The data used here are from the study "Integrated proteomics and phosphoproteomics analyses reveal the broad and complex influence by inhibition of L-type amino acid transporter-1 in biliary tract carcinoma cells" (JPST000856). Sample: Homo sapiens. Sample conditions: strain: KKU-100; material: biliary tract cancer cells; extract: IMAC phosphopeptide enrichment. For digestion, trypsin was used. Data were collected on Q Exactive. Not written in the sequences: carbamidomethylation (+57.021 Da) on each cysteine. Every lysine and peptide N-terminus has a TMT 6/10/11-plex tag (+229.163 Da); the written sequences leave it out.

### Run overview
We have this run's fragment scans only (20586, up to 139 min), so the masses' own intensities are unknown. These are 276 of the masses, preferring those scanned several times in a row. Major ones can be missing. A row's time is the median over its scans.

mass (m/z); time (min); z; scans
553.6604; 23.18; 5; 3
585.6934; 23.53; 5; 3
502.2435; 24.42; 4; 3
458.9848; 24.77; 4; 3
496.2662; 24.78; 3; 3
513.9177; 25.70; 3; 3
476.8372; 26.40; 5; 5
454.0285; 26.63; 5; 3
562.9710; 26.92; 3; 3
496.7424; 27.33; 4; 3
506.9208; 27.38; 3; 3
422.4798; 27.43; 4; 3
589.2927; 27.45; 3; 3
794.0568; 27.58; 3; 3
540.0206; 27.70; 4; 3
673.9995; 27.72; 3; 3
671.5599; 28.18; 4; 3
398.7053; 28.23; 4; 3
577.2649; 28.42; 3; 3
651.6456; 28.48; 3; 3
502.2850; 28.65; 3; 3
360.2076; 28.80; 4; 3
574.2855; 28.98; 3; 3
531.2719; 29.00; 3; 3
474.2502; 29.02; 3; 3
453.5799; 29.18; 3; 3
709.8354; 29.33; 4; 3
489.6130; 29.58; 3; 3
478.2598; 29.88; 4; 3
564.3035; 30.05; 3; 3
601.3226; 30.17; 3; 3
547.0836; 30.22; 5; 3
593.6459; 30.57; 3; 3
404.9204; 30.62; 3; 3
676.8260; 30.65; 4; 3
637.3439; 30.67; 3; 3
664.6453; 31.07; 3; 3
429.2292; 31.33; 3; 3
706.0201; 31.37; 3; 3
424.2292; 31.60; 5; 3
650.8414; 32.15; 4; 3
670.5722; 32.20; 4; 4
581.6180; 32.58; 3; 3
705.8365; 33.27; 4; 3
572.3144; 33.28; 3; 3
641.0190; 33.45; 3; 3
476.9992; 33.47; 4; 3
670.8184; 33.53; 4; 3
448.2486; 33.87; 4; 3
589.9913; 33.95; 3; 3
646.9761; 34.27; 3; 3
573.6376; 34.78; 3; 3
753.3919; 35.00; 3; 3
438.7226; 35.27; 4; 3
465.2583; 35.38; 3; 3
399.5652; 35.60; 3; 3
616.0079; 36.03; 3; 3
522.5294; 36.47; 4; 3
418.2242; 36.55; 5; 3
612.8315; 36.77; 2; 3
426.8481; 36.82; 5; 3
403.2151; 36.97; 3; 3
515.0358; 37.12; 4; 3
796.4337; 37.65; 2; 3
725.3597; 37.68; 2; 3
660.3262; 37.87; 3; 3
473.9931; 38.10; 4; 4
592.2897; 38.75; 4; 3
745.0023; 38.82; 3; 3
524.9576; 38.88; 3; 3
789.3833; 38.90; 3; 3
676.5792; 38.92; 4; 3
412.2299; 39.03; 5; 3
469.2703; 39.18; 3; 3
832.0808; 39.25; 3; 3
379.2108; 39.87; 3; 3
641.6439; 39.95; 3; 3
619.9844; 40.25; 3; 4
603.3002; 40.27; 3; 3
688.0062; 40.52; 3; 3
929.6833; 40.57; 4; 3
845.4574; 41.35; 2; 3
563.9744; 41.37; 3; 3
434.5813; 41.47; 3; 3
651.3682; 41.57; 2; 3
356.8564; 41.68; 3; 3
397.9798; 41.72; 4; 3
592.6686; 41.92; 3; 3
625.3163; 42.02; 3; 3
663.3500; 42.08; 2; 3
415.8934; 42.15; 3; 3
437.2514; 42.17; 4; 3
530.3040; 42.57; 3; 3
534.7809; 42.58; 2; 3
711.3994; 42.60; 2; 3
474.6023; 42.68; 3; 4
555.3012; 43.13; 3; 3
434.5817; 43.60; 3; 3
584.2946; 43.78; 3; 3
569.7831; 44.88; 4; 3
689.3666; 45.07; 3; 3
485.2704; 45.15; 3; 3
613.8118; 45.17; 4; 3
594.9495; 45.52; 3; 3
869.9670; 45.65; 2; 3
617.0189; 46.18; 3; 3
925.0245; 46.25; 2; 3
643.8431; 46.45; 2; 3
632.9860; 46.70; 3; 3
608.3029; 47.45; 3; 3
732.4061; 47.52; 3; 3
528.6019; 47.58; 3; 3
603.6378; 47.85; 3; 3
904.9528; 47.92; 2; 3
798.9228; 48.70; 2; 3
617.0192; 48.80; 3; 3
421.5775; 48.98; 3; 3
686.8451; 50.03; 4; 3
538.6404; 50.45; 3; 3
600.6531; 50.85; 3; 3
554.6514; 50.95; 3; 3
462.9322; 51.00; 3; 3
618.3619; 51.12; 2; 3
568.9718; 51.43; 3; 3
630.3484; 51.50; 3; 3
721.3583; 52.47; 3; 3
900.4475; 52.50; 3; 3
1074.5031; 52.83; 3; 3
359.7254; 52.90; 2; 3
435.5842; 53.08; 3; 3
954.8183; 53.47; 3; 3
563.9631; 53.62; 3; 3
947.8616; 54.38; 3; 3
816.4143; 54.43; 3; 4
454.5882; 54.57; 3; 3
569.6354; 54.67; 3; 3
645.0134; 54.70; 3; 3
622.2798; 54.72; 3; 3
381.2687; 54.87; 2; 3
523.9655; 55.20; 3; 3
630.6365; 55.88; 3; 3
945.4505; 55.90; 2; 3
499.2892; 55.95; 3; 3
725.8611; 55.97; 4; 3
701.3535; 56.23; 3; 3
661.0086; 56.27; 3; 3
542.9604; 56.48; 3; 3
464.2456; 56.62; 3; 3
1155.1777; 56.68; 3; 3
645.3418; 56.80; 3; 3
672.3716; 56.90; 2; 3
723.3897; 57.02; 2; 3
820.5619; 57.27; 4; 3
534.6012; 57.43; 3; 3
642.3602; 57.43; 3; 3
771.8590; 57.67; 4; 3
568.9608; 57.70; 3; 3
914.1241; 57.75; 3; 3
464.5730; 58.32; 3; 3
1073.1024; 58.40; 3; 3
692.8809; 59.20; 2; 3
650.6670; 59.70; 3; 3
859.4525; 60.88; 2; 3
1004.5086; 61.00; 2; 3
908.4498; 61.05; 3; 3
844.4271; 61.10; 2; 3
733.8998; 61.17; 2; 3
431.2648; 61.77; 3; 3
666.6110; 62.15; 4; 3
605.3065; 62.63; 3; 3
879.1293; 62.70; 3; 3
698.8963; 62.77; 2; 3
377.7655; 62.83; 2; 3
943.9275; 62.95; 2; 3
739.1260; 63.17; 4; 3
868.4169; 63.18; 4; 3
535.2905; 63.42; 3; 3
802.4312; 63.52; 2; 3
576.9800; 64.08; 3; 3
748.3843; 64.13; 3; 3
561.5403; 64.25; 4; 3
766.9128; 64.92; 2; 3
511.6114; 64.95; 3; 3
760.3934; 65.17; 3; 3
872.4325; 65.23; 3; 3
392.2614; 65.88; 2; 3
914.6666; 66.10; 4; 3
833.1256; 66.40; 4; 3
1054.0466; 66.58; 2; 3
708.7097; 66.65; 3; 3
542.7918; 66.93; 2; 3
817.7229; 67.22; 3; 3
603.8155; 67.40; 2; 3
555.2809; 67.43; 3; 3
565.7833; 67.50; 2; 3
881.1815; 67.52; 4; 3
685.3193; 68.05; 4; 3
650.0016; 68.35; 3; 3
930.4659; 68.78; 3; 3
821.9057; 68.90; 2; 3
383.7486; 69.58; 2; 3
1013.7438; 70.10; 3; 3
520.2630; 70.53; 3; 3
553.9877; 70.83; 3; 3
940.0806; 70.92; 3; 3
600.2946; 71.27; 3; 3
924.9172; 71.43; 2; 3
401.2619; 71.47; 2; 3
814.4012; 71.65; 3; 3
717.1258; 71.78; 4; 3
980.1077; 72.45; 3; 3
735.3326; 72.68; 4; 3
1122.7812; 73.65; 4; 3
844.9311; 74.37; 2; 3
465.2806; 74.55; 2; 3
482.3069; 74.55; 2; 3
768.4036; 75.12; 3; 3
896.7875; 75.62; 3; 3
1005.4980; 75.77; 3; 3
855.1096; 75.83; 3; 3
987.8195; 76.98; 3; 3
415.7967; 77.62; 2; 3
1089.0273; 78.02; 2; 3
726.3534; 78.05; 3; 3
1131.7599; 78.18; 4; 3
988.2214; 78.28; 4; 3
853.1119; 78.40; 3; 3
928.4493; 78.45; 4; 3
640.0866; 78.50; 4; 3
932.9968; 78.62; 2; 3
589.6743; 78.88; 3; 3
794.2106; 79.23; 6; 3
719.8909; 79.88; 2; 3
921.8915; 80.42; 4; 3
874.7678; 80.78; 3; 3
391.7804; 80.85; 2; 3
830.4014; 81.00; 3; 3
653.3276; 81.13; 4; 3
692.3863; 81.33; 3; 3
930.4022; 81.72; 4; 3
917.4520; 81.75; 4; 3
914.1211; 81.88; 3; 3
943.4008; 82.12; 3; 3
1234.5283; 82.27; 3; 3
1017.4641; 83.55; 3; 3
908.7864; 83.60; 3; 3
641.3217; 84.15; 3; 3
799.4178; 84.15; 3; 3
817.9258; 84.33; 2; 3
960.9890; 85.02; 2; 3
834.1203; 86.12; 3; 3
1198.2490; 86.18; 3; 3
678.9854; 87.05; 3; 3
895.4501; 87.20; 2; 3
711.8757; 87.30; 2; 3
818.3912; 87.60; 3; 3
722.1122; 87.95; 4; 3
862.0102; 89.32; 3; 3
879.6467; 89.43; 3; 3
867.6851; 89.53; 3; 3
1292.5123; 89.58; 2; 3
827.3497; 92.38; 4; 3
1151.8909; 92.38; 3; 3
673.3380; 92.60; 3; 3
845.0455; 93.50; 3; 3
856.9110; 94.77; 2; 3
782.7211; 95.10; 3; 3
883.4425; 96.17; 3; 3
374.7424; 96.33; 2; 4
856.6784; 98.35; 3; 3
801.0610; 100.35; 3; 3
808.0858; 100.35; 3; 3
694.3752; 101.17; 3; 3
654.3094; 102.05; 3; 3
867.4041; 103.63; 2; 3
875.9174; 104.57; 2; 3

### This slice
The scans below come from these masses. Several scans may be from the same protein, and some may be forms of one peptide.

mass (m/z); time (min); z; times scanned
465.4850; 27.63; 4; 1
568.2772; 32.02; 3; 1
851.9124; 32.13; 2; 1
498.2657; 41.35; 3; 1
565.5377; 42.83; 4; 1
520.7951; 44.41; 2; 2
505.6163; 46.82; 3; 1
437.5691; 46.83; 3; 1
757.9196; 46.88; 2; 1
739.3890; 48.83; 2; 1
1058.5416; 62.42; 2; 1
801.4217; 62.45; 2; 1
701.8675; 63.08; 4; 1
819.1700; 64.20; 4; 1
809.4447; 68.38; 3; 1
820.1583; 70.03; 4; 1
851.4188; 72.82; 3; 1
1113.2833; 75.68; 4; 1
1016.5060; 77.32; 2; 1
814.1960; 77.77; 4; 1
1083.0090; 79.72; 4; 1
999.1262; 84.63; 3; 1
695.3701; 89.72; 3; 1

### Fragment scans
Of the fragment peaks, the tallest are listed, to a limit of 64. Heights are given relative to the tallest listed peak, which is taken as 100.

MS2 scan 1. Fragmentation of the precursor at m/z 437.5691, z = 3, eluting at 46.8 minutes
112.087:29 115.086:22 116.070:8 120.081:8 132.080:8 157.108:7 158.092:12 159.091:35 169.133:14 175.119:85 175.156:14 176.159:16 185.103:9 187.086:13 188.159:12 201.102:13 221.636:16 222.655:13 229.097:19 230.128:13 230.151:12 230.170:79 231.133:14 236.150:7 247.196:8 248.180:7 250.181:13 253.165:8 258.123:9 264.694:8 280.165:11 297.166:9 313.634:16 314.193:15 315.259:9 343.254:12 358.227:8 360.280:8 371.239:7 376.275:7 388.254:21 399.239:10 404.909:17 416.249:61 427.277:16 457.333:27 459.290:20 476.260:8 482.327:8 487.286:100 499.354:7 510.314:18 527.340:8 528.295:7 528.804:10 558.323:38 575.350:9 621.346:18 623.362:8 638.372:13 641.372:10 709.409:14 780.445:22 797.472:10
Peptide call: WAAQT[+79.9663]IRR 99%
Matched peaks:
| m/z | ion |
|---|---|
| 112.087 | immonium R-NH3 |
| 157.108 | y1-H2O |
| 158.092 | y1-NH3 |
| 159.091 | immonium W |
| 175.119 | y1 |
| 222.655 | y3++ |
| 230.170 | cleaved tag |
| 314.193 | y2-NH3 |
| 388.254 | a1 |
| 399.239 | y7-H3PO4++ |
| 404.909 | parent-H3PO4+++ |
| 416.249 | b1 |
| 427.277 | y3-NH3 |
| 459.290 | a2 |
| 487.286 | b2 |
| 527.340 | y4-H3PO4 |
| 558.323 | b3 |
| 797.472 | y7-H3PO4 |

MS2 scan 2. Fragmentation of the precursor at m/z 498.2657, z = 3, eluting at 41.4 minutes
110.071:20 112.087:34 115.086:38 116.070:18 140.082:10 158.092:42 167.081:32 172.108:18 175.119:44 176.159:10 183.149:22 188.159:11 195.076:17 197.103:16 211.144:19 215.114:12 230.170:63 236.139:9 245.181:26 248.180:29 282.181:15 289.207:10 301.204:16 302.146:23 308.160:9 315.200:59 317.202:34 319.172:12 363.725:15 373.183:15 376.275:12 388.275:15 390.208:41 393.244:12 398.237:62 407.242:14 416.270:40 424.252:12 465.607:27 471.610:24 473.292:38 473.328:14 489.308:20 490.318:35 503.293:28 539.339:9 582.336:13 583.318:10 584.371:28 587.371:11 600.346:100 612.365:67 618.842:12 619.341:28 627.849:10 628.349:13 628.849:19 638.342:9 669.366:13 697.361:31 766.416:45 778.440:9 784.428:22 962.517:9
Peptide call: SVGRPS[+79.9663]PLASGR 99%
Matched peaks:
| m/z | ion |
|---|---|
| 112.087 | immonium R-NH3 |
| 158.092 | y1-NH3 |
| 175.119 | y1 |
| 183.149 | internal-PL-CO |
| 211.144 | internal-PL |
| 215.114 | y2-NH3 |
| 230.170 | cleaved tag |
| 282.181 | internal-PLA |
| 289.207 | a1 |
| 302.146 | y3-NH3 |
| 315.200 | b4++ |
| 317.202 | b1 |
| 319.172 | y3 |
| 363.725 | b5++ |
| 373.183 | y4-NH3 |
| 388.275 | a2 |
| 390.208 | y4 |
| 398.237 | b6-H3PO4++ |
| 416.270 | b2 |
| 465.607 | parent-H3PO4+++ |
| 473.292 | b3 |
| 503.293 | y5 |
| 582.336 | y6-H2O |
| 583.318 | y6-NH3 |
| 600.346 | y6 |
| 612.365 | b4-NH3 |
| 669.366 | y7-H3PO4 |
| 766.416 | y8-H3PO4 |

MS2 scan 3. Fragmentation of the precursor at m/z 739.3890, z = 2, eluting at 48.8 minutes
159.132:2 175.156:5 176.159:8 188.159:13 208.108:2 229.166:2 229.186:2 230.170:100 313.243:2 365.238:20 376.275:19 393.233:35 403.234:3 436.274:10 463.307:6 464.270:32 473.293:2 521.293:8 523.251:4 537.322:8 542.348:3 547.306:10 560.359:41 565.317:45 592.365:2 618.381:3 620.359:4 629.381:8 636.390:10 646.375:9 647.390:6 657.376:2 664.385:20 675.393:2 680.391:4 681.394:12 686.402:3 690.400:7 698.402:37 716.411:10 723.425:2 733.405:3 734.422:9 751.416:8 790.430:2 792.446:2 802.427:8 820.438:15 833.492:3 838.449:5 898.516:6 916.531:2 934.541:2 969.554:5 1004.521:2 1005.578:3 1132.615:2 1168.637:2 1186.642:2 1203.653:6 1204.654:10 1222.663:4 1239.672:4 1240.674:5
Peptide call: YATVSS[+79.9663]PSK 90% / YATVS[+79.9663]SPSK 5%
Matched peaks (first sequence):
| m/z | ion |
|---|---|
| 230.170 | cleaved tag |
| 365.238 | a1 |
| 376.275 | y1 |
| 393.233 | b1 |
| 436.274 | a2 |
| 463.307 | y2 |
| 464.270 | b2 |
| 537.322 | a3 |
| 542.348 | y3-H2O |
| 547.306 | b3-H2O |
| 560.359 | y3 |
| 565.317 | b3 |
| 629.381 | y4-H3PO4 |
| 636.390 | a4 |
| 646.375 | b4-H2O |
| 664.385 | b4 |
| 690.400 | parent-H3PO4++ |
| 716.411 | y5-H3PO4 |
| 723.425 | a5 |
| 733.405 | b5-H2O |
| 751.416 | b5 |
| 820.438 | b6-H3PO4 |
| 916.531 | y7-H3PO4 |
| 1004.521 | b8-H3PO4 |

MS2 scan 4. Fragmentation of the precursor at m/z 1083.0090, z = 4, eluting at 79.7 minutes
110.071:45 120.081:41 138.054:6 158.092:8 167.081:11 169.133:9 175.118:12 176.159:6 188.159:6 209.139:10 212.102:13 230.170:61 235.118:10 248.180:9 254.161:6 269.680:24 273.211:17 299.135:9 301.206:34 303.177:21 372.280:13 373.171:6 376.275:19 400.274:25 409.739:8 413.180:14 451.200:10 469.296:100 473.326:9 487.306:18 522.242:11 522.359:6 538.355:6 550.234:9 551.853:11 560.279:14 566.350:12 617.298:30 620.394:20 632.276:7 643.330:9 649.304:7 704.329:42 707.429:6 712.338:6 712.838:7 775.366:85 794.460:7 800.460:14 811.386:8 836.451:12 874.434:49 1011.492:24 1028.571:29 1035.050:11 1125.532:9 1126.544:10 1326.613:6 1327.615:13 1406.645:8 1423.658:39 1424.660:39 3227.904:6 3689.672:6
Peptide call: AVS[+79.9663]PPHLDGPPS[+79.9663]PRS[+79.9663]PVIGSEVFLPNSNHVASGAGEAGR 55% / AVS[+79.9663]PPHLDGPPSPRS[+79.9663]PVIGS[+79.9663]EVFLPNSNHVASGAGEAGR 15% / AVS[+79.9663]PPHLDGPPS[+79.9663]PRSPVIGS[+79.9663]EVFLPNSNHVASGAGEAGR 15% / something else 15%
Matched peaks (first sequence):
| m/z | ion |
|---|---|
| 110.071 | immonium H |
| 120.081 | immonium F |
| 158.092 | y1-NH3 |
| 175.118 | y1 |
| 212.102 | internal-PN |
| 230.170 | cleaved tag |
| 235.118 | internal-PH |
| 254.161 | internal-PR |
| 273.211 | a1 |
| 299.135 | internal-PNS |
| 301.206 | b1 |
| 303.177 | y3 |
| 372.280 | a2 |
| 373.171 | internal-GSEV |
| 400.274 | b2 |
| 469.296 | b3-H3PO4 |
| 550.234 | internal-PNSNH |
| 560.279 | y6 |
| 566.350 | b4-H3PO4 |
| 617.298 | y7 |
| 649.304 | internal-PNSNHV |
| 704.329 | y8 |
| 712.338 | y15++ |
| 712.838 | y15++ iso1 |
| 775.366 | y9 |
| 800.460 | b6-H3PO4 |
| 874.434 | y10 |
| 1011.492 | y11 |
| 1028.571 | b8-H3PO4 |
| 1125.532 | y12 |
| 1126.544 | b8 |
| 1326.613 | y14 |
| 1406.645 | y15-NH3 |
| 1423.658 | y15 |
| 1424.660 | y15 iso1 |

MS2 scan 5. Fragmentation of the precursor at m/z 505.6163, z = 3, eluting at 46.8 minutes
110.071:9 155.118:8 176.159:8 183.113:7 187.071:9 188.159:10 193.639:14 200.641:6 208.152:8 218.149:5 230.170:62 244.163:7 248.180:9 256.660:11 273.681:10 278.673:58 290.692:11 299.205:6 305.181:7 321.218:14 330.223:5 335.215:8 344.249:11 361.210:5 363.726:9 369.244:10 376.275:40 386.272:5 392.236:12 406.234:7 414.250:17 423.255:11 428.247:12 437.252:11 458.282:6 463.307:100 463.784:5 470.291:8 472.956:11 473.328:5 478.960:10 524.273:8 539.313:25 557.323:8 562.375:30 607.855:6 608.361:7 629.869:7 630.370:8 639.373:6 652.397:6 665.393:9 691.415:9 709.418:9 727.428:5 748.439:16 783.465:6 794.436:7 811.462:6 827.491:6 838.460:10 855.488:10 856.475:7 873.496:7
Peptide call: RTS[+79.9663]LGEVSK 98%
Matched peaks:
| m/z | ion |
|---|---|
| 187.071 | internal-GE |
| 193.639 | b1++ |
| 230.170 | cleaved tag |
| 244.163 | b2++ |
| 278.673 | b3-H3PO4++ |
| 335.215 | b4-H3PO4++ |
| 363.726 | b5-H3PO4++ |
| 376.275 | y1 |
| 386.272 | b1 |
| 428.247 | b6-H3PO4++ |
| 463.307 | y2 |
| 470.291 | b2-NH3 |
| 472.956 | parent-H3PO4+++ |
| 562.375 | y3 |
| 691.415 | y4 |
| 748.439 | y5 |
| 855.488 | b6-H3PO4 |

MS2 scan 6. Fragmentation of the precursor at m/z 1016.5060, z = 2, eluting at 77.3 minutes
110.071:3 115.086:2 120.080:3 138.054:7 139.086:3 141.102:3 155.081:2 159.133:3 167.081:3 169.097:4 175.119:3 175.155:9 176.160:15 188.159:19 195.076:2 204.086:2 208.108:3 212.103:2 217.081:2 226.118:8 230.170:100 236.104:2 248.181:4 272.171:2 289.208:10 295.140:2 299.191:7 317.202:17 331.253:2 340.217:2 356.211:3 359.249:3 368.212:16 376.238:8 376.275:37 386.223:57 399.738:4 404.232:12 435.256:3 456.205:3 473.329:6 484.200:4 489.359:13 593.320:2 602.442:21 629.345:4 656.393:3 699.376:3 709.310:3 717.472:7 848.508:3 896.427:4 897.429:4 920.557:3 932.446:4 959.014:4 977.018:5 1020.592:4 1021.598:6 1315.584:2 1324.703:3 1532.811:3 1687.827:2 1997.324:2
Peptide call: SSPQS[+79.9663]TDTAMDLLK 50% / SSPQST[+79.9663]DTAMDLLK 30% / SS[+79.9663]PQSTDTAMDLLK 15% / SSPQSTDT[+79.9663]AMDLLK 5%
Matched peaks (first sequence):
| m/z | ion |
|---|---|
| 230.170 | cleaved tag |
| 289.208 | a1 |
| 317.202 | b1 |
| 359.249 | y1-NH3 |
| 376.238 | a2 |
| 376.275 | y1 |
| 386.223 | b2-H2O |
| 404.232 | b2 |
| 489.359 | y2 |
| 602.442 | y3 |
| 629.345 | b4 |
| 717.472 | y4 |
| 848.508 | y5 |
| 1020.592 | y7 |

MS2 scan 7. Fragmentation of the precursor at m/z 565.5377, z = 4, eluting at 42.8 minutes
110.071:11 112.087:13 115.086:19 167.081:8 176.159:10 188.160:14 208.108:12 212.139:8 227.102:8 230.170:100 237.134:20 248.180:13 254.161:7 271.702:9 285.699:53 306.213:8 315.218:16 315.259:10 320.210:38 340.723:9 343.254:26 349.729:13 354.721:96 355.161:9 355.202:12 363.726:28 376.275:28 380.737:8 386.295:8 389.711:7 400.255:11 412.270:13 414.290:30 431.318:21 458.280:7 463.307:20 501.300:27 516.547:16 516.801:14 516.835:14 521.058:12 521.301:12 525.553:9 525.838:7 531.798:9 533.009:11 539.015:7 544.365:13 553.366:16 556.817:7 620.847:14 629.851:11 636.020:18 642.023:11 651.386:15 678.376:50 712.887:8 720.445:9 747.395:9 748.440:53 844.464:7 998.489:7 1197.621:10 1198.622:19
Peptide call: LARS[+79.9663]S[+79.9663]PEQPRPSTSK 99%
Matched peaks:
| m/z | ion |
|---|---|
| 112.087 | immonium R-NH3 |
| 230.170 | cleaved tag |
| 285.699 | b3++ |
| 315.259 | a1 |
| 320.210 | b4-H3PO4++ |
| 343.254 | b1 |
| 355.161 | internal-PEQ |
| 376.275 | y1 |
| 386.295 | a2 |
| 414.290 | b2 |
| 463.307 | y2 |
| 501.300 | y7++ |
| 553.366 | b3-NH3 |
| 556.817 | y8-NH3++ |
| 620.847 | y9-H2O++ |
| 629.851 | y9++ |
| 651.386 | y4 |
| 678.376 | y10++ |
| 712.887 | y11-H3PO4++ |
| 748.440 | y5 |

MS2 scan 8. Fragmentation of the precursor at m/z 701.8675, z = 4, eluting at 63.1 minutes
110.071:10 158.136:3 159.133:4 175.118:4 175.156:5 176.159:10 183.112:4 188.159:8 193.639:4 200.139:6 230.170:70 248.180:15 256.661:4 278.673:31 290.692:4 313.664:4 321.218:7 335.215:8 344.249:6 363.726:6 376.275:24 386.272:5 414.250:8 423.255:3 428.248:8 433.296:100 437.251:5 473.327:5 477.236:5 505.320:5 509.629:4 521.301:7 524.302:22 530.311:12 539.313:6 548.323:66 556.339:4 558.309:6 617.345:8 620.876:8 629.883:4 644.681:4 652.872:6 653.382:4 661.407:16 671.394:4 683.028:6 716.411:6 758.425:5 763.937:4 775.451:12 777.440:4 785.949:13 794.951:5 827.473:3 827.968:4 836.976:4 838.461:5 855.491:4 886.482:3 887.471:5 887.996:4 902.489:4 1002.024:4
Relative to scan 5, this peptide measures about 1289.61 Da heavier. Recurring here: scan 5's b1, b1++ and y1.
Peptide call: RTS[+79.9663]LGEVSKGDTMENLDGK 70% / RT[+79.9663]SLGEVSKGDTMENLDGK 30%
Matched peaks (first sequence):
| m/z | ion |
|---|---|
| 193.639 | b1++ |
| 230.170 | cleaved tag |
| 278.673 | b3-H3PO4++ |
| 335.215 | b4-H3PO4++ |
| 363.726 | b5-H3PO4++ |
| 376.275 | y1 |
| 386.272 | b1 |
| 428.248 | b6-H3PO4++ |
| 433.296 | y2 |
| 477.236 | b6++ |
| 521.301 | b8-H3PO4++ |
| 530.311 | y3-H2O |
| 548.323 | y3 |
| 556.339 | b3-H3PO4 |
| 617.345 | internal-SKGD |
| 661.407 | y4 |
| 758.425 | y5-NH3 |
| 775.451 | y5 |
| 785.949 | b11-H3PO4++ |
| 855.491 | b6-H3PO4 |
| 886.482 | y6-H2O |
| 887.471 | y6-NH3 |

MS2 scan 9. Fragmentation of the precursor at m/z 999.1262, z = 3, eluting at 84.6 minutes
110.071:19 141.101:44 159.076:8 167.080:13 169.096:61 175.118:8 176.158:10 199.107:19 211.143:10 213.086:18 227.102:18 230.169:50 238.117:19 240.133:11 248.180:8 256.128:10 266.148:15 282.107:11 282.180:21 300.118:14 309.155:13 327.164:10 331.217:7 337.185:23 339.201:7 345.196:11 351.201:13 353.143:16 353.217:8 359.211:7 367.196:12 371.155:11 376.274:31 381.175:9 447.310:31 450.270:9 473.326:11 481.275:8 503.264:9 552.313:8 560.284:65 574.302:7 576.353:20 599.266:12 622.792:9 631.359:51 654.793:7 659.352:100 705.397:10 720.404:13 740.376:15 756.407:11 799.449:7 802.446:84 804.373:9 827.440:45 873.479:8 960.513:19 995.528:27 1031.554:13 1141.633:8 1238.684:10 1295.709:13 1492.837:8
Peptide call: ESQM[+15.9949]T[+79.9663]PSHGGS[+79.9663]PVGPPQLPIMSSLR 50% / ESQM[+15.9949]T[+79.9663]PS[+79.9663]HGGSPVGPPQLPIMSSLR 35% / ESQM[+15.9949]TPS[+79.9663]HGGS[+79.9663]PVGPPQLPIMSSLR 5%
Matched peaks (first sequence):
| m/z | ion |
|---|---|
| 110.071 | immonium H |
| 175.118 | y1 |
| 230.169 | cleaved tag |
| 331.217 | a1 |
| 359.211 | b1 |
| 574.302 | b3 |
| 804.373 | b5-H3PO4 |
| 1141.633 | y10 |
| 1238.684 | y11 |
| 1295.709 | y12 |

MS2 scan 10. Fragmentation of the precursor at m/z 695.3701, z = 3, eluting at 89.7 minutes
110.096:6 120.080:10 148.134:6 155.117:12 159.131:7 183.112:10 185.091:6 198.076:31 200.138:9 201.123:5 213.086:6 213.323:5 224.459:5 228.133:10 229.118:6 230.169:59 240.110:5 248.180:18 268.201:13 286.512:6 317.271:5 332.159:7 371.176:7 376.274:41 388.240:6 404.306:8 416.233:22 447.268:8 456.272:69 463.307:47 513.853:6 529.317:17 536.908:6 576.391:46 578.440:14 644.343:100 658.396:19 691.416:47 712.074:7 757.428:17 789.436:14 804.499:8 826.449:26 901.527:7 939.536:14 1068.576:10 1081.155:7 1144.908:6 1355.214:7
Peptide call: GELDLS[+79.9663]LENLDLSK 99%
Matched peaks:
| m/z | ion |
|---|---|
| 183.112 | internal-LS-H2O |
| 200.138 | internal-NL-CO |
| 201.123 | internal-LS |
| 228.133 | internal-NL |
| 229.118 | internal-LD |
| 230.169 | cleaved tag |
| 376.274 | y1 |
| 388.240 | a2 |
| 416.233 | b2 |
| 463.307 | y2 |
| 529.317 | b3 |
| 576.391 | y3 |
| 644.343 | b4 |
| 691.416 | y4 |
| 757.428 | b5 |
| 804.499 | y5 |
| 826.449 | b6-H3PO4 |
| 939.536 | b7-H3PO4 |
| 1068.576 | b8-H3PO4 |

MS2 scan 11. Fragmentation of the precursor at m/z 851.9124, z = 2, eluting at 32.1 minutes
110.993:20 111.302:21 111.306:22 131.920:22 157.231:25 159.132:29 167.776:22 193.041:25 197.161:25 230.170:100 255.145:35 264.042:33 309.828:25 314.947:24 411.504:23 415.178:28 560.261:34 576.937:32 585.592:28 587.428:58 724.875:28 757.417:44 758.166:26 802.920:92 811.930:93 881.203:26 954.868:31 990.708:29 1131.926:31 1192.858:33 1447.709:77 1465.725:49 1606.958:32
Peptide call: KCS[+79.9663]QTQCPR 45% / KCSQT[+79.9663]QCPR 45%
Matched peaks (first sequence):
| m/z | ion |
|---|---|
| 230.170 | cleaved tag |
| 255.145 | y2-NH3 |
| 415.178 | y3-NH3 |
| 560.261 | y4 |
| 587.428 | b1 |
| 802.920 | parent-H3PO4++ |

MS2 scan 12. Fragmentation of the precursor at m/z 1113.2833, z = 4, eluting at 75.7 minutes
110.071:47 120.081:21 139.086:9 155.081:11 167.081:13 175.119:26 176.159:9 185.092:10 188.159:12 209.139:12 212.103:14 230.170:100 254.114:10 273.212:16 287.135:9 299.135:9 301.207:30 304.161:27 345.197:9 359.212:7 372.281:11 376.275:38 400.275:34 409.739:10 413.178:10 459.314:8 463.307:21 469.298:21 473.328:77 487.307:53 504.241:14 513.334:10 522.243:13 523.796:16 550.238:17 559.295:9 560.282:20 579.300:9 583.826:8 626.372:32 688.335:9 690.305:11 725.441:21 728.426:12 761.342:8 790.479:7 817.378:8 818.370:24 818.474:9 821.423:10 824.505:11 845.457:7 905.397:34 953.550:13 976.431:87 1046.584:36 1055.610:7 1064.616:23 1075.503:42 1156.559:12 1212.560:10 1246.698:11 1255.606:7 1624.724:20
Peptide call: AVSPPHLDGPPS[+79.9663]PRS[+79.9663]PVIGSEVFLPNSNHVASGAGEAEER 50% / AVSPPHLDGPPS[+79.9663]PRSPVIGS[+79.9663]EVFLPNSNHVASGAGEAEER 15% / AVSPPHLDGPPSPRS[+79.9663]PVIGS[+79.9663]EVFLPNSNHVASGAGEAEER 15% / something else 20%
Matched peaks (first sequence):
| m/z | ion |
|---|---|
| 110.071 | immonium H |
| 120.081 | immonium F |
| 155.081 | internal-GP |
| 167.081 | internal-SP-H2O |
| 175.119 | y1 |
| 185.092 | internal-SP |
| 212.103 | internal-PN |
| 230.170 | cleaved tag |
| 273.212 | a1 |
| 287.135 | y2-NH3 |
| 299.135 | internal-PNS |
| 301.207 | b1 |
| 304.161 | y2 |
| 372.281 | a2 |
| 400.275 | b2 |
| 409.739 | b6++ |
| 413.178 | internal-PNSN |
| 459.314 | a3 |
| 469.298 | b3-H2O |
| 487.307 | b3 |
| 504.241 | y4 |
| 523.796 | b8++ |
| 550.238 | internal-PNSNH |
| 560.282 | internal-PPHLD |
| 690.305 | y6 |
| 761.342 | y7 |
| 790.479 | a6 |
| 818.370 | y8 |
| 818.474 | b6 |
| 905.397 | y9 |
| 976.431 | y10 |
| 1046.584 | b8 |
| 1075.503 | y11 |
| 1212.560 | y12 |
| 1624.724 | y16 |

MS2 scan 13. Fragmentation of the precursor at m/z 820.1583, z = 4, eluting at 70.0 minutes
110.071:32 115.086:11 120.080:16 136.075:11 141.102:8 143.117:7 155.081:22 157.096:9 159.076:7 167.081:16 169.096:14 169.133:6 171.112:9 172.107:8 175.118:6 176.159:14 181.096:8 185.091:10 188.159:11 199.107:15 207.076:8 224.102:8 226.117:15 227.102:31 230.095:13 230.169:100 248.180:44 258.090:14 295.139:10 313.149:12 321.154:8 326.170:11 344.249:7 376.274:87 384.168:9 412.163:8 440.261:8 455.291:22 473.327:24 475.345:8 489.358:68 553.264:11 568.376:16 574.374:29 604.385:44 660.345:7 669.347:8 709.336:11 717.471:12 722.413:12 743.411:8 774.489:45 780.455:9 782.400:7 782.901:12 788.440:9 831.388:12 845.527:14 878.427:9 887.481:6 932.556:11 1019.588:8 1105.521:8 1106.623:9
Peptide call: RS[+79.9663]LPDSASPAGSPEVPGPCSSSAGLDLK 60% / RSLPDSAS[+79.9663]PAGSPEVPGPCSSSAGLDLK 25% / RSLPDSASPAGS[+79.9663]PEVPGPCSSSAGLDLK 5%
Matched peaks (first sequence):
| m/z | ion |
|---|---|
| 226.117 | internal-PAG |
| 230.169 | cleaved tag |
| 313.149 | internal-SPAG |
| 326.170 | internal-LPD |
| 376.274 | y1 |
| 412.163 | internal-PGPC |
| 455.291 | b2-H3PO4 |
| 489.358 | y2 |
| 553.264 | b2 |
| 568.376 | b3-H3PO4 |
| 604.385 | y3 |
| 669.347 | b12-H3PO4++ |
| 709.336 | b12-H2O++ |
| 717.471 | y4 |
| 774.489 | y5 |
| 780.455 | b5-H3PO4 |
| 782.400 | b14-H3PO4++ |
| 782.901 | b14-H3PO4++ iso1 |
| 831.388 | b14++ |
| 845.527 | y6 |
| 878.427 | b5 |
| 932.556 | y7 |
| 1019.588 | y8 |
| 1105.521 | b8-H2O |
| 1106.623 | y9 |

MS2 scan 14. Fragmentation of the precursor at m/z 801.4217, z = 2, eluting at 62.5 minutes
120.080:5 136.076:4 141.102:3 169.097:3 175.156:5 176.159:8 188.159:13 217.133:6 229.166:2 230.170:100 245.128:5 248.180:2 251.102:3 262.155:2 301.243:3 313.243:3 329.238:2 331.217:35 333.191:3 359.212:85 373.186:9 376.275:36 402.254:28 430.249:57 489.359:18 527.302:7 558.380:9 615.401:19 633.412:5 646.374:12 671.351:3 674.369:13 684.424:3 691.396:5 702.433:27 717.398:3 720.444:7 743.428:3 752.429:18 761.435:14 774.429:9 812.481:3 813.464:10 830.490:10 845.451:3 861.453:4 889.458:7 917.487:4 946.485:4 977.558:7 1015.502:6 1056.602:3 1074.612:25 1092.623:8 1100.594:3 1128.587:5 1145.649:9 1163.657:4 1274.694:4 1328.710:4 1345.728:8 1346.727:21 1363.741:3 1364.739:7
Peptide call: EAPFQSGS[+79.9663]LK 98%
Matched peaks:
| m/z | ion |
|---|---|
| 120.080 | immonium F |
| 141.102 | internal-AP-CO |
| 169.097 | internal-AP |
| 217.133 | internal-PF-CO |
| 230.170 | cleaved tag |
| 245.128 | internal-PF |
| 331.217 | a1 |
| 359.212 | b1 |
| 373.186 | internal-PFQ |
| 376.275 | y1 |
| 402.254 | a2 |
| 430.249 | b2 |
| 489.359 | y2 |
| 527.302 | b3 |
| 558.380 | y3-H3PO4 |
| 615.401 | y4-H3PO4 |
| 646.374 | a4 |
| 674.369 | b4 |
| 702.433 | y5-H3PO4 |
| 752.429 | parent-H3PO4++ |
| 830.490 | y6-H3PO4 |
| 889.458 | b6 |
| 946.485 | b7 |
| 977.558 | y7-H3PO4 |
| 1015.502 | b8-H3PO4 |
| 1074.612 | y8-H3PO4 |
| 1128.587 | b9-H3PO4 |
| 1145.649 | y9-H3PO4 |

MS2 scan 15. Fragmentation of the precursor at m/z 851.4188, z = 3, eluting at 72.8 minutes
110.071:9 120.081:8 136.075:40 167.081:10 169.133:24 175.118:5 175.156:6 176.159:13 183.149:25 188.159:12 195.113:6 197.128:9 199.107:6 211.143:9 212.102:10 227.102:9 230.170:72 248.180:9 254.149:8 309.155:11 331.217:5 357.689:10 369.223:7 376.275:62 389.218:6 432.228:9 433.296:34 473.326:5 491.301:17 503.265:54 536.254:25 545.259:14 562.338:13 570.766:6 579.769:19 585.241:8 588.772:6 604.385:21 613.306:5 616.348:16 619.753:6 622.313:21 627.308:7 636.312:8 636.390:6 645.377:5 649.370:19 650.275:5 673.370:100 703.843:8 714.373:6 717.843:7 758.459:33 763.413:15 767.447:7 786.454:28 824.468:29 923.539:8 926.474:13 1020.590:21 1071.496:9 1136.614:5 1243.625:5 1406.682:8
Peptide call: SDRGS[+79.9663]GQGDSLYPVGYLDK 95%
Matched peaks:
| m/z | ion |
|---|---|
| 136.075 | immonium Y |
| 230.170 | cleaved tag |
| 254.149 | internal-PVG |
| 357.689 | b5-H3PO4++ |
| 376.275 | y1 |
| 432.228 | b2 |
| 491.301 | y2 |
| 536.254 | b9-H3PO4++ |
| 579.769 | b10-H3PO4++ |
| 585.241 | b9++ |
| 604.385 | y3 |
| 619.753 | b10-H2O++ |
| 636.312 | b11-H3PO4++ |
| 714.373 | b5-H3PO4 |
| 717.843 | b12-H3PO4++ |
| 767.447 | y4 |
| 824.468 | y5 |
| 923.539 | y6 |
| 1020.590 | y7 |
| 1071.496 | b9-H3PO4 |

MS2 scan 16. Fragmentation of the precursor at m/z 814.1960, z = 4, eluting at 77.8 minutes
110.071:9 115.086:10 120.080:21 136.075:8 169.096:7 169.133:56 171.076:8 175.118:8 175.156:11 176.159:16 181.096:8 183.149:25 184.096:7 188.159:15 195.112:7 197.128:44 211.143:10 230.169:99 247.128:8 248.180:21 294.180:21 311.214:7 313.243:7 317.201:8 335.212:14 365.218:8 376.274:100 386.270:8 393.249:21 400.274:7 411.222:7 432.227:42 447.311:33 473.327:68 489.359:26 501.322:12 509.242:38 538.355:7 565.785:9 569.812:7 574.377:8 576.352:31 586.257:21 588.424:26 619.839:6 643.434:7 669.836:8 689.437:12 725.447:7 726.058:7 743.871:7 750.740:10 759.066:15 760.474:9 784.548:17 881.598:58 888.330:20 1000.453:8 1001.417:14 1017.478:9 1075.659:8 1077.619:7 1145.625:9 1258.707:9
Peptide call: no confident match

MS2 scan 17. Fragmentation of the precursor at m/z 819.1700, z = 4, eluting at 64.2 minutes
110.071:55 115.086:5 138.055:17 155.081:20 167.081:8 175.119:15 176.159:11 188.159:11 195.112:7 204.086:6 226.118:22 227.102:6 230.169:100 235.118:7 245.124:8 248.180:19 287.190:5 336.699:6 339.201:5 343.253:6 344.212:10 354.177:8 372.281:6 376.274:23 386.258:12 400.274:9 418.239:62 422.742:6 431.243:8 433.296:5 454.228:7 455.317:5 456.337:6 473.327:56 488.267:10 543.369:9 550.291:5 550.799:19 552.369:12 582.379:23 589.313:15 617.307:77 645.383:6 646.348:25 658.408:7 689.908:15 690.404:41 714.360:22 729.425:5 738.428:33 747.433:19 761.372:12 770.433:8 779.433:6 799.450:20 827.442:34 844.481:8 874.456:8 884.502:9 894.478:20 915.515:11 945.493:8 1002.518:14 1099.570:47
Peptide call: NSGEPLPPKPGPGS[+79.9663]PSHPGALDLDGVSR 55% / NSGEPLPPKPGPGSPS[+79.9663]HPGALDLDGVSR 40%
Matched peaks (first sequence):
| m/z | ion |
|---|---|
| 110.071 | immonium H |
| 155.081 | internal-PG |
| 175.119 | y1 |
| 195.112 | internal-PP |
| 226.118 | internal-PGA |
| 227.102 | internal-EP |
| 230.169 | cleaved tag |
| 235.118 | internal-HP |
| 245.124 | y2-NH3 |
| 339.201 | internal-PGAL |
| 344.212 | b1 |
| 418.239 | y4 |
| 431.243 | b2 |
| 454.228 | internal-PGALD |
| 455.317 | internal-PK |
| 488.267 | b3 |
| 550.291 | y11++ |
| 552.369 | internal-PPK |
| 589.313 | a4 |
| 617.307 | b4 |
| 646.348 | y6 |
| 689.908 | b9++ |
| 714.360 | b5 |
| 729.425 | b10-H2O++ |
| 738.428 | b10++ |
| 761.372 | y7 |
| 799.450 | a6 |
| 827.442 | b6 |
| 874.456 | y8 |
| 945.493 | y9 |
| 1002.518 | y10 |
| 1099.570 | y11 |

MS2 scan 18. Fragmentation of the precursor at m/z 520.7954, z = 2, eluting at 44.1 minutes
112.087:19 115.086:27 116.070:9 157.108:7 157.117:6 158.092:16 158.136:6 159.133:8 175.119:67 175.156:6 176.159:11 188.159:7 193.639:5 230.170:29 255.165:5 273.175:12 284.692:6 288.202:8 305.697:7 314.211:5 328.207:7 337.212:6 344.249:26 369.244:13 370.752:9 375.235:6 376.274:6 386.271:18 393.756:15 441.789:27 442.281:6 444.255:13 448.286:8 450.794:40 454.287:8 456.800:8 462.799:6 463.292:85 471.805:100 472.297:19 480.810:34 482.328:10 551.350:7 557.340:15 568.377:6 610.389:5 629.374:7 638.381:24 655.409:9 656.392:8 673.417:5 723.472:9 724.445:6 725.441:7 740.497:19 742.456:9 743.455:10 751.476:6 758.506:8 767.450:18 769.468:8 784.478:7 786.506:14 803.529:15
Peptide call: none found

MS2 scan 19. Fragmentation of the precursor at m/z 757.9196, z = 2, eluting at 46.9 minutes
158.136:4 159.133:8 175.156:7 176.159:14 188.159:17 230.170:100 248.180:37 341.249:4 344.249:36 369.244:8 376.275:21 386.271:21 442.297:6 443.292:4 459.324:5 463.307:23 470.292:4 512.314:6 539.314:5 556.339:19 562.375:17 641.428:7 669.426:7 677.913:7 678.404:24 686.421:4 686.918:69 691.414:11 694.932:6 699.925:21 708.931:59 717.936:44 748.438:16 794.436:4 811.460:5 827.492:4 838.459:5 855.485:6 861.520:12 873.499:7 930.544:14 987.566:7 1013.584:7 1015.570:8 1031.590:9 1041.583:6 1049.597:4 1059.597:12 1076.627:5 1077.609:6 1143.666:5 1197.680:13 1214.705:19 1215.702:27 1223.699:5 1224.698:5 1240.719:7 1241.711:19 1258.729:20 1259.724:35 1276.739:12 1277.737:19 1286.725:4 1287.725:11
Same neutral mass as scan 5, at another charge and at about the same time. Recurring here: that scan's b1, y1, y2, y3, y4 and y5.
Peptide call: RTS[+79.9663]LGEVSK 95%
Matched peaks:
| m/z | ion |
|---|---|
| 230.170 | cleaved tag |
| 376.275 | y1 |
| 386.271 | b1 |
| 459.324 | a2 |
| 463.307 | y2 |
| 470.292 | b2-NH3 |
| 556.339 | b3-H3PO4 |
| 562.375 | y3 |
| 669.426 | b4-H3PO4 |
| 691.414 | y4 |
| 708.931 | parent-H3PO4++ |
| 748.438 | y5 |
| 855.485 | b6-H3PO4 |
| 861.520 | y6 |
| 930.544 | y7-H3PO4 |
| 1031.590 | y8-H3PO4 |
| 1041.583 | b8-H3PO4 |

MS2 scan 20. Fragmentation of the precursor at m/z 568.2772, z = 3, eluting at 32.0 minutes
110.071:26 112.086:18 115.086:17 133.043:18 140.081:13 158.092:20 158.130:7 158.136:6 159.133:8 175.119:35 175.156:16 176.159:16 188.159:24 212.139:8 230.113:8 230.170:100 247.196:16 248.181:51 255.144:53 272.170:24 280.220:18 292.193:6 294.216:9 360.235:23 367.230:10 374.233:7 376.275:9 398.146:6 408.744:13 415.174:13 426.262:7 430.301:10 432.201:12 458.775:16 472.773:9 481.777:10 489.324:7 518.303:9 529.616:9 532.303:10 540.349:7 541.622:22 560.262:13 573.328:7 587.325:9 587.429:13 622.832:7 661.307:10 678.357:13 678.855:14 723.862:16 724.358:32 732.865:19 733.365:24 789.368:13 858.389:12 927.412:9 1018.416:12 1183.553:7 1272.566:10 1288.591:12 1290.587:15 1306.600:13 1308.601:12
Peptide call: KCS[+79.9663]QTQCPR 99%
Matched peaks:
| m/z | ion |
|---|---|
| 112.086 | immonium R-NH3 |
| 133.043 | immonium C(cam) |
| 158.092 | y1-NH3 |
| 175.119 | y1 |
| 230.170 | cleaved tag |
| 255.144 | y2-NH3 |
| 272.170 | y2 |
| 294.216 | b1++ |
| 374.233 | b2++ |
| 408.744 | b3-H3PO4++ |
| 415.174 | y3-NH3 |
| 432.201 | y3 |
| 472.773 | b4-H3PO4++ |
| 560.262 | y4 |
| 587.325 | b6-H3PO4++ |
| 587.429 | b1 |
| 661.307 | y5 |
| 789.368 | y6 |
| 858.389 | y7-H3PO4 |
| 1018.416 | y8-H3PO4 |

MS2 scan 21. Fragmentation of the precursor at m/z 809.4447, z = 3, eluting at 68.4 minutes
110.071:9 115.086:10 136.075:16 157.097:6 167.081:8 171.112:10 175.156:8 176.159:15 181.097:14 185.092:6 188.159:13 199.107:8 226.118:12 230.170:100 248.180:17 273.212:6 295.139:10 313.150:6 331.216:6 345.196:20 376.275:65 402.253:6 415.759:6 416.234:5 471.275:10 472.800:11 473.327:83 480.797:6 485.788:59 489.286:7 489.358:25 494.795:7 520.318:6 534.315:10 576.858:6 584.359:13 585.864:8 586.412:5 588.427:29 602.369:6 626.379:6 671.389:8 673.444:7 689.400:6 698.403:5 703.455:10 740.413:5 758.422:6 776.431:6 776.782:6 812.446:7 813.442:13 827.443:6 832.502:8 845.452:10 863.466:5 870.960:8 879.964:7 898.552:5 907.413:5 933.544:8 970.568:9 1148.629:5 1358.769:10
Peptide call: DAGKGT[+79.9663]PLTNTEDVLK 99%
Matched peaks:
| m/z | ion |
|---|---|
| 230.170 | cleaved tag |
| 345.196 | b1 |
| 376.275 | y1 |
| 415.759 | b4++ |
| 416.234 | b2 |
| 485.788 | b6-H3PO4++ |
| 489.358 | y2 |
| 534.315 | b7-H3PO4++ |
| 588.427 | y3 |
| 698.403 | b10-H3PO4++ |
| 703.455 | y4 |
| 776.782 | parent-H3PO4+++ |
| 813.442 | b12-H3PO4++ |
| 832.502 | y5 |
| 870.960 | b13-H3PO4++ |
| 933.544 | y6 |
| 970.568 | b6-H3PO4 |
| 1148.629 | y8 |
| 1358.769 | y10 |

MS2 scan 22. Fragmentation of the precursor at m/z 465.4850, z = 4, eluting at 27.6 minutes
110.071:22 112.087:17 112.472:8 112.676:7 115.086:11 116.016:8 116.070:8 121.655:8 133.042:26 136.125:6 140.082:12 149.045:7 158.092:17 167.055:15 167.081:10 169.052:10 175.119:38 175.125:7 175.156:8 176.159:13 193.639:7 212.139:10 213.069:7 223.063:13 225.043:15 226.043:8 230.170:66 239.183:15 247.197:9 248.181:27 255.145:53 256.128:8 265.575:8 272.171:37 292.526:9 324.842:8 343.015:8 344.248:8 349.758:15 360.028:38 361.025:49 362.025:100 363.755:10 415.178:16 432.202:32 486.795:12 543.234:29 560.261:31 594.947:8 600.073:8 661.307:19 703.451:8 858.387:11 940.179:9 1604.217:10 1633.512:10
Compared with scan 20, the neutral mass is about 156.10 Da heavier. The peaks in common include scan 20's y1, y2, y3, y4 and y5.
Peptide call: RKCS[+79.9663]QTQCPR 99%
Matched peaks:
| m/z | ion |
|---|---|
| 112.087 | immonium R-NH3 |
| 133.042 | immonium C(cam) |
| 158.092 | y1-NH3 |
| 175.119 | y1 |
| 193.639 | b1++ |
| 230.170 | cleaved tag |
| 255.145 | y2-NH3 |
| 272.171 | y2 |
| 363.755 | b2-NH3++ |
| 415.178 | y3-NH3 |
| 432.202 | y3 |
| 486.795 | b4-H3PO4++ |
| 543.234 | y4-NH3 |
| 560.261 | y4 |
| 661.307 | y5 |
| 858.387 | y7-H3PO4 |

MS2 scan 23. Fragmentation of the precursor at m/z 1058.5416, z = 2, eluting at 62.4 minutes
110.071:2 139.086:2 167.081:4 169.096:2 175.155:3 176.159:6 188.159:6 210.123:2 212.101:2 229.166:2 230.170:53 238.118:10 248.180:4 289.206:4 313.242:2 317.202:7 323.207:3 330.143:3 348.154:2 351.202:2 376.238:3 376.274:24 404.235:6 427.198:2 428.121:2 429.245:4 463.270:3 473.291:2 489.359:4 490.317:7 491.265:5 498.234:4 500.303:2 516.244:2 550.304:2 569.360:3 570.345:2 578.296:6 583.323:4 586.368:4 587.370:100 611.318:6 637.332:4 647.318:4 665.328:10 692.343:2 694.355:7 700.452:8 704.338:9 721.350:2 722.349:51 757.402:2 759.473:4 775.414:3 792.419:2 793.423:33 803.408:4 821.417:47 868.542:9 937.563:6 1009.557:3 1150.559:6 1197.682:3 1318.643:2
Peptide call: SSSSSGVPYS[+79.9663]PAIPNK 99%
Matched peaks:
| m/z | ion |
|---|---|
| 169.096 | internal-PA |
| 212.101 | internal-PN |
| 230.170 | cleaved tag |
| 289.206 | a1 |
| 317.202 | b1 |
| 376.238 | a2 |
| 376.274 | y1 |
| 404.235 | b2 |
| 428.121 | internal-PYS[+79.9663] |
| 463.270 | a3 |
| 473.291 | y2-NH3 |
| 490.317 | y2 |
| 491.265 | b3 |
| 550.304 | a4 |
| 569.360 | y3-H2O |
| 570.345 | y3-NH3 |
| 578.296 | b4 |
| 587.370 | y3 |
| 637.332 | a5 |
| 647.318 | b5-H2O |
| 665.328 | b5 |
| 694.355 | a6 |
| 700.452 | y4 |
| 704.338 | b6-H2O |
| 722.349 | b6 |
| 793.423 | a7 |
| 803.408 | b7-H2O |
| 821.417 | b7 |
| 868.542 | y6 |
| 937.563 | y7-H3PO4 |
| 1009.557 | parent-H3PO4++ |
| 1150.559 | b10-H3PO4 |
| 1197.682 | y9-H3PO4 |
| 1318.643 | b12-H3PO4 |

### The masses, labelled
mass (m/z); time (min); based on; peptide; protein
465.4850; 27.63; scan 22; RKCS[+79.9663]QTQCPR; PML
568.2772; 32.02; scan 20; KCS[+79.9663]QTQCPR; PML
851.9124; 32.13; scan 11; KCS[+79.9663]QTQCPR (site uncertain); PML
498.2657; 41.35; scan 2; SVGRPS[+79.9663]PLASGR; USP6NL
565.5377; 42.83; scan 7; LARS[+79.9663]S[+79.9663]PEQPRPSTSK; PML
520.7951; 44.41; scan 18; unknown; -
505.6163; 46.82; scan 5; RTS[+79.9663]LGEVSK; PPP1R9A
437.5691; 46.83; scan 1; WAAQT[+79.9663]IRR; MYO1C
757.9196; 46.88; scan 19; RTS[+79.9663]LGEVSK; PPP1R9A
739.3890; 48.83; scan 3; YATVSS[+79.9663]PSK (site uncertain); OTUD4
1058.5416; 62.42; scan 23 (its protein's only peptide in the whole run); SSSSSGVPYS[+79.9663]PAIPNK; EXOC7 (rests on one peptide)
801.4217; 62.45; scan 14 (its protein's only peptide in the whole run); EAPFQSGS[+79.9663]LK; RASSF8 (rests on one peptide)
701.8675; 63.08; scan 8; RTS[+79.9663]LGEVSKGDTMENLDGK (site uncertain); PPP1R9A
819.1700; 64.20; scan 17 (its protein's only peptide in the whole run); NSGEPLPPKPGPGS[+79.9663]PSHPGALDLDGVSR (site uncertain); SH3PXD2B (rests on one peptide)
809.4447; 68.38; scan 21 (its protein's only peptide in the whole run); DAGKGT[+79.9663]PLTNTEDVLK; POLR3G (rests on one peptide)
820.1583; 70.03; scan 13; RS[+79.9663]LPDSASPAGSPEVPGPCSSSAGLDLK (site uncertain); MINDY2
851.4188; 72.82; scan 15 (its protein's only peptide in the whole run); SDRGS[+79.9663]GQGDSLYPVGYLDK; EMC4 (rests on one peptide)
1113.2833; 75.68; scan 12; AVSPPHLDGPPS[+79.9663]PRS[+79.9663]PVIGSEVFLPNSNHVASGAGEAEER (site uncertain); PML
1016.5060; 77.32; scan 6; SSPQS[+79.9663]TDTAMDLLK (site uncertain); HMGXB4
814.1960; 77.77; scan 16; unknown; -
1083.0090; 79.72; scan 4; AVS[+79.9663]PPHLDGPPS[+79.9663]PRS[+79.9663]PVIGSEVFLPNSNHVASGAGEAGR (site uncertain); a variant or close relative of PML
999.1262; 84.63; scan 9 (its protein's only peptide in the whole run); ESQM[+15.9949]T[+79.9663]PSHGGS[+79.9663]PVGPPQLPIMSSLR (site uncertain); BRPF1 (rests on one peptide)
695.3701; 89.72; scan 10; GELDLS[+79.9663]LENLDLSK; OTUD4

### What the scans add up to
- Scans 3 and 10: 2 peptides of OTU domain-containing protein 4 (OTUD4, Q01804). These scans cover residues 541-549 and 888-901 of its 1114 residues.
- Scans 4, 7, 11, 12, 20 and 22: 5 peptides of Protein PML (PML, P29590) or of its close relatives.
- Scans 5, 8 and 19: 2 peptides of Neurabin-1 (PPP1R9A, Q9ULJ8). These scans cover residues 838-856 of its 1098 residues.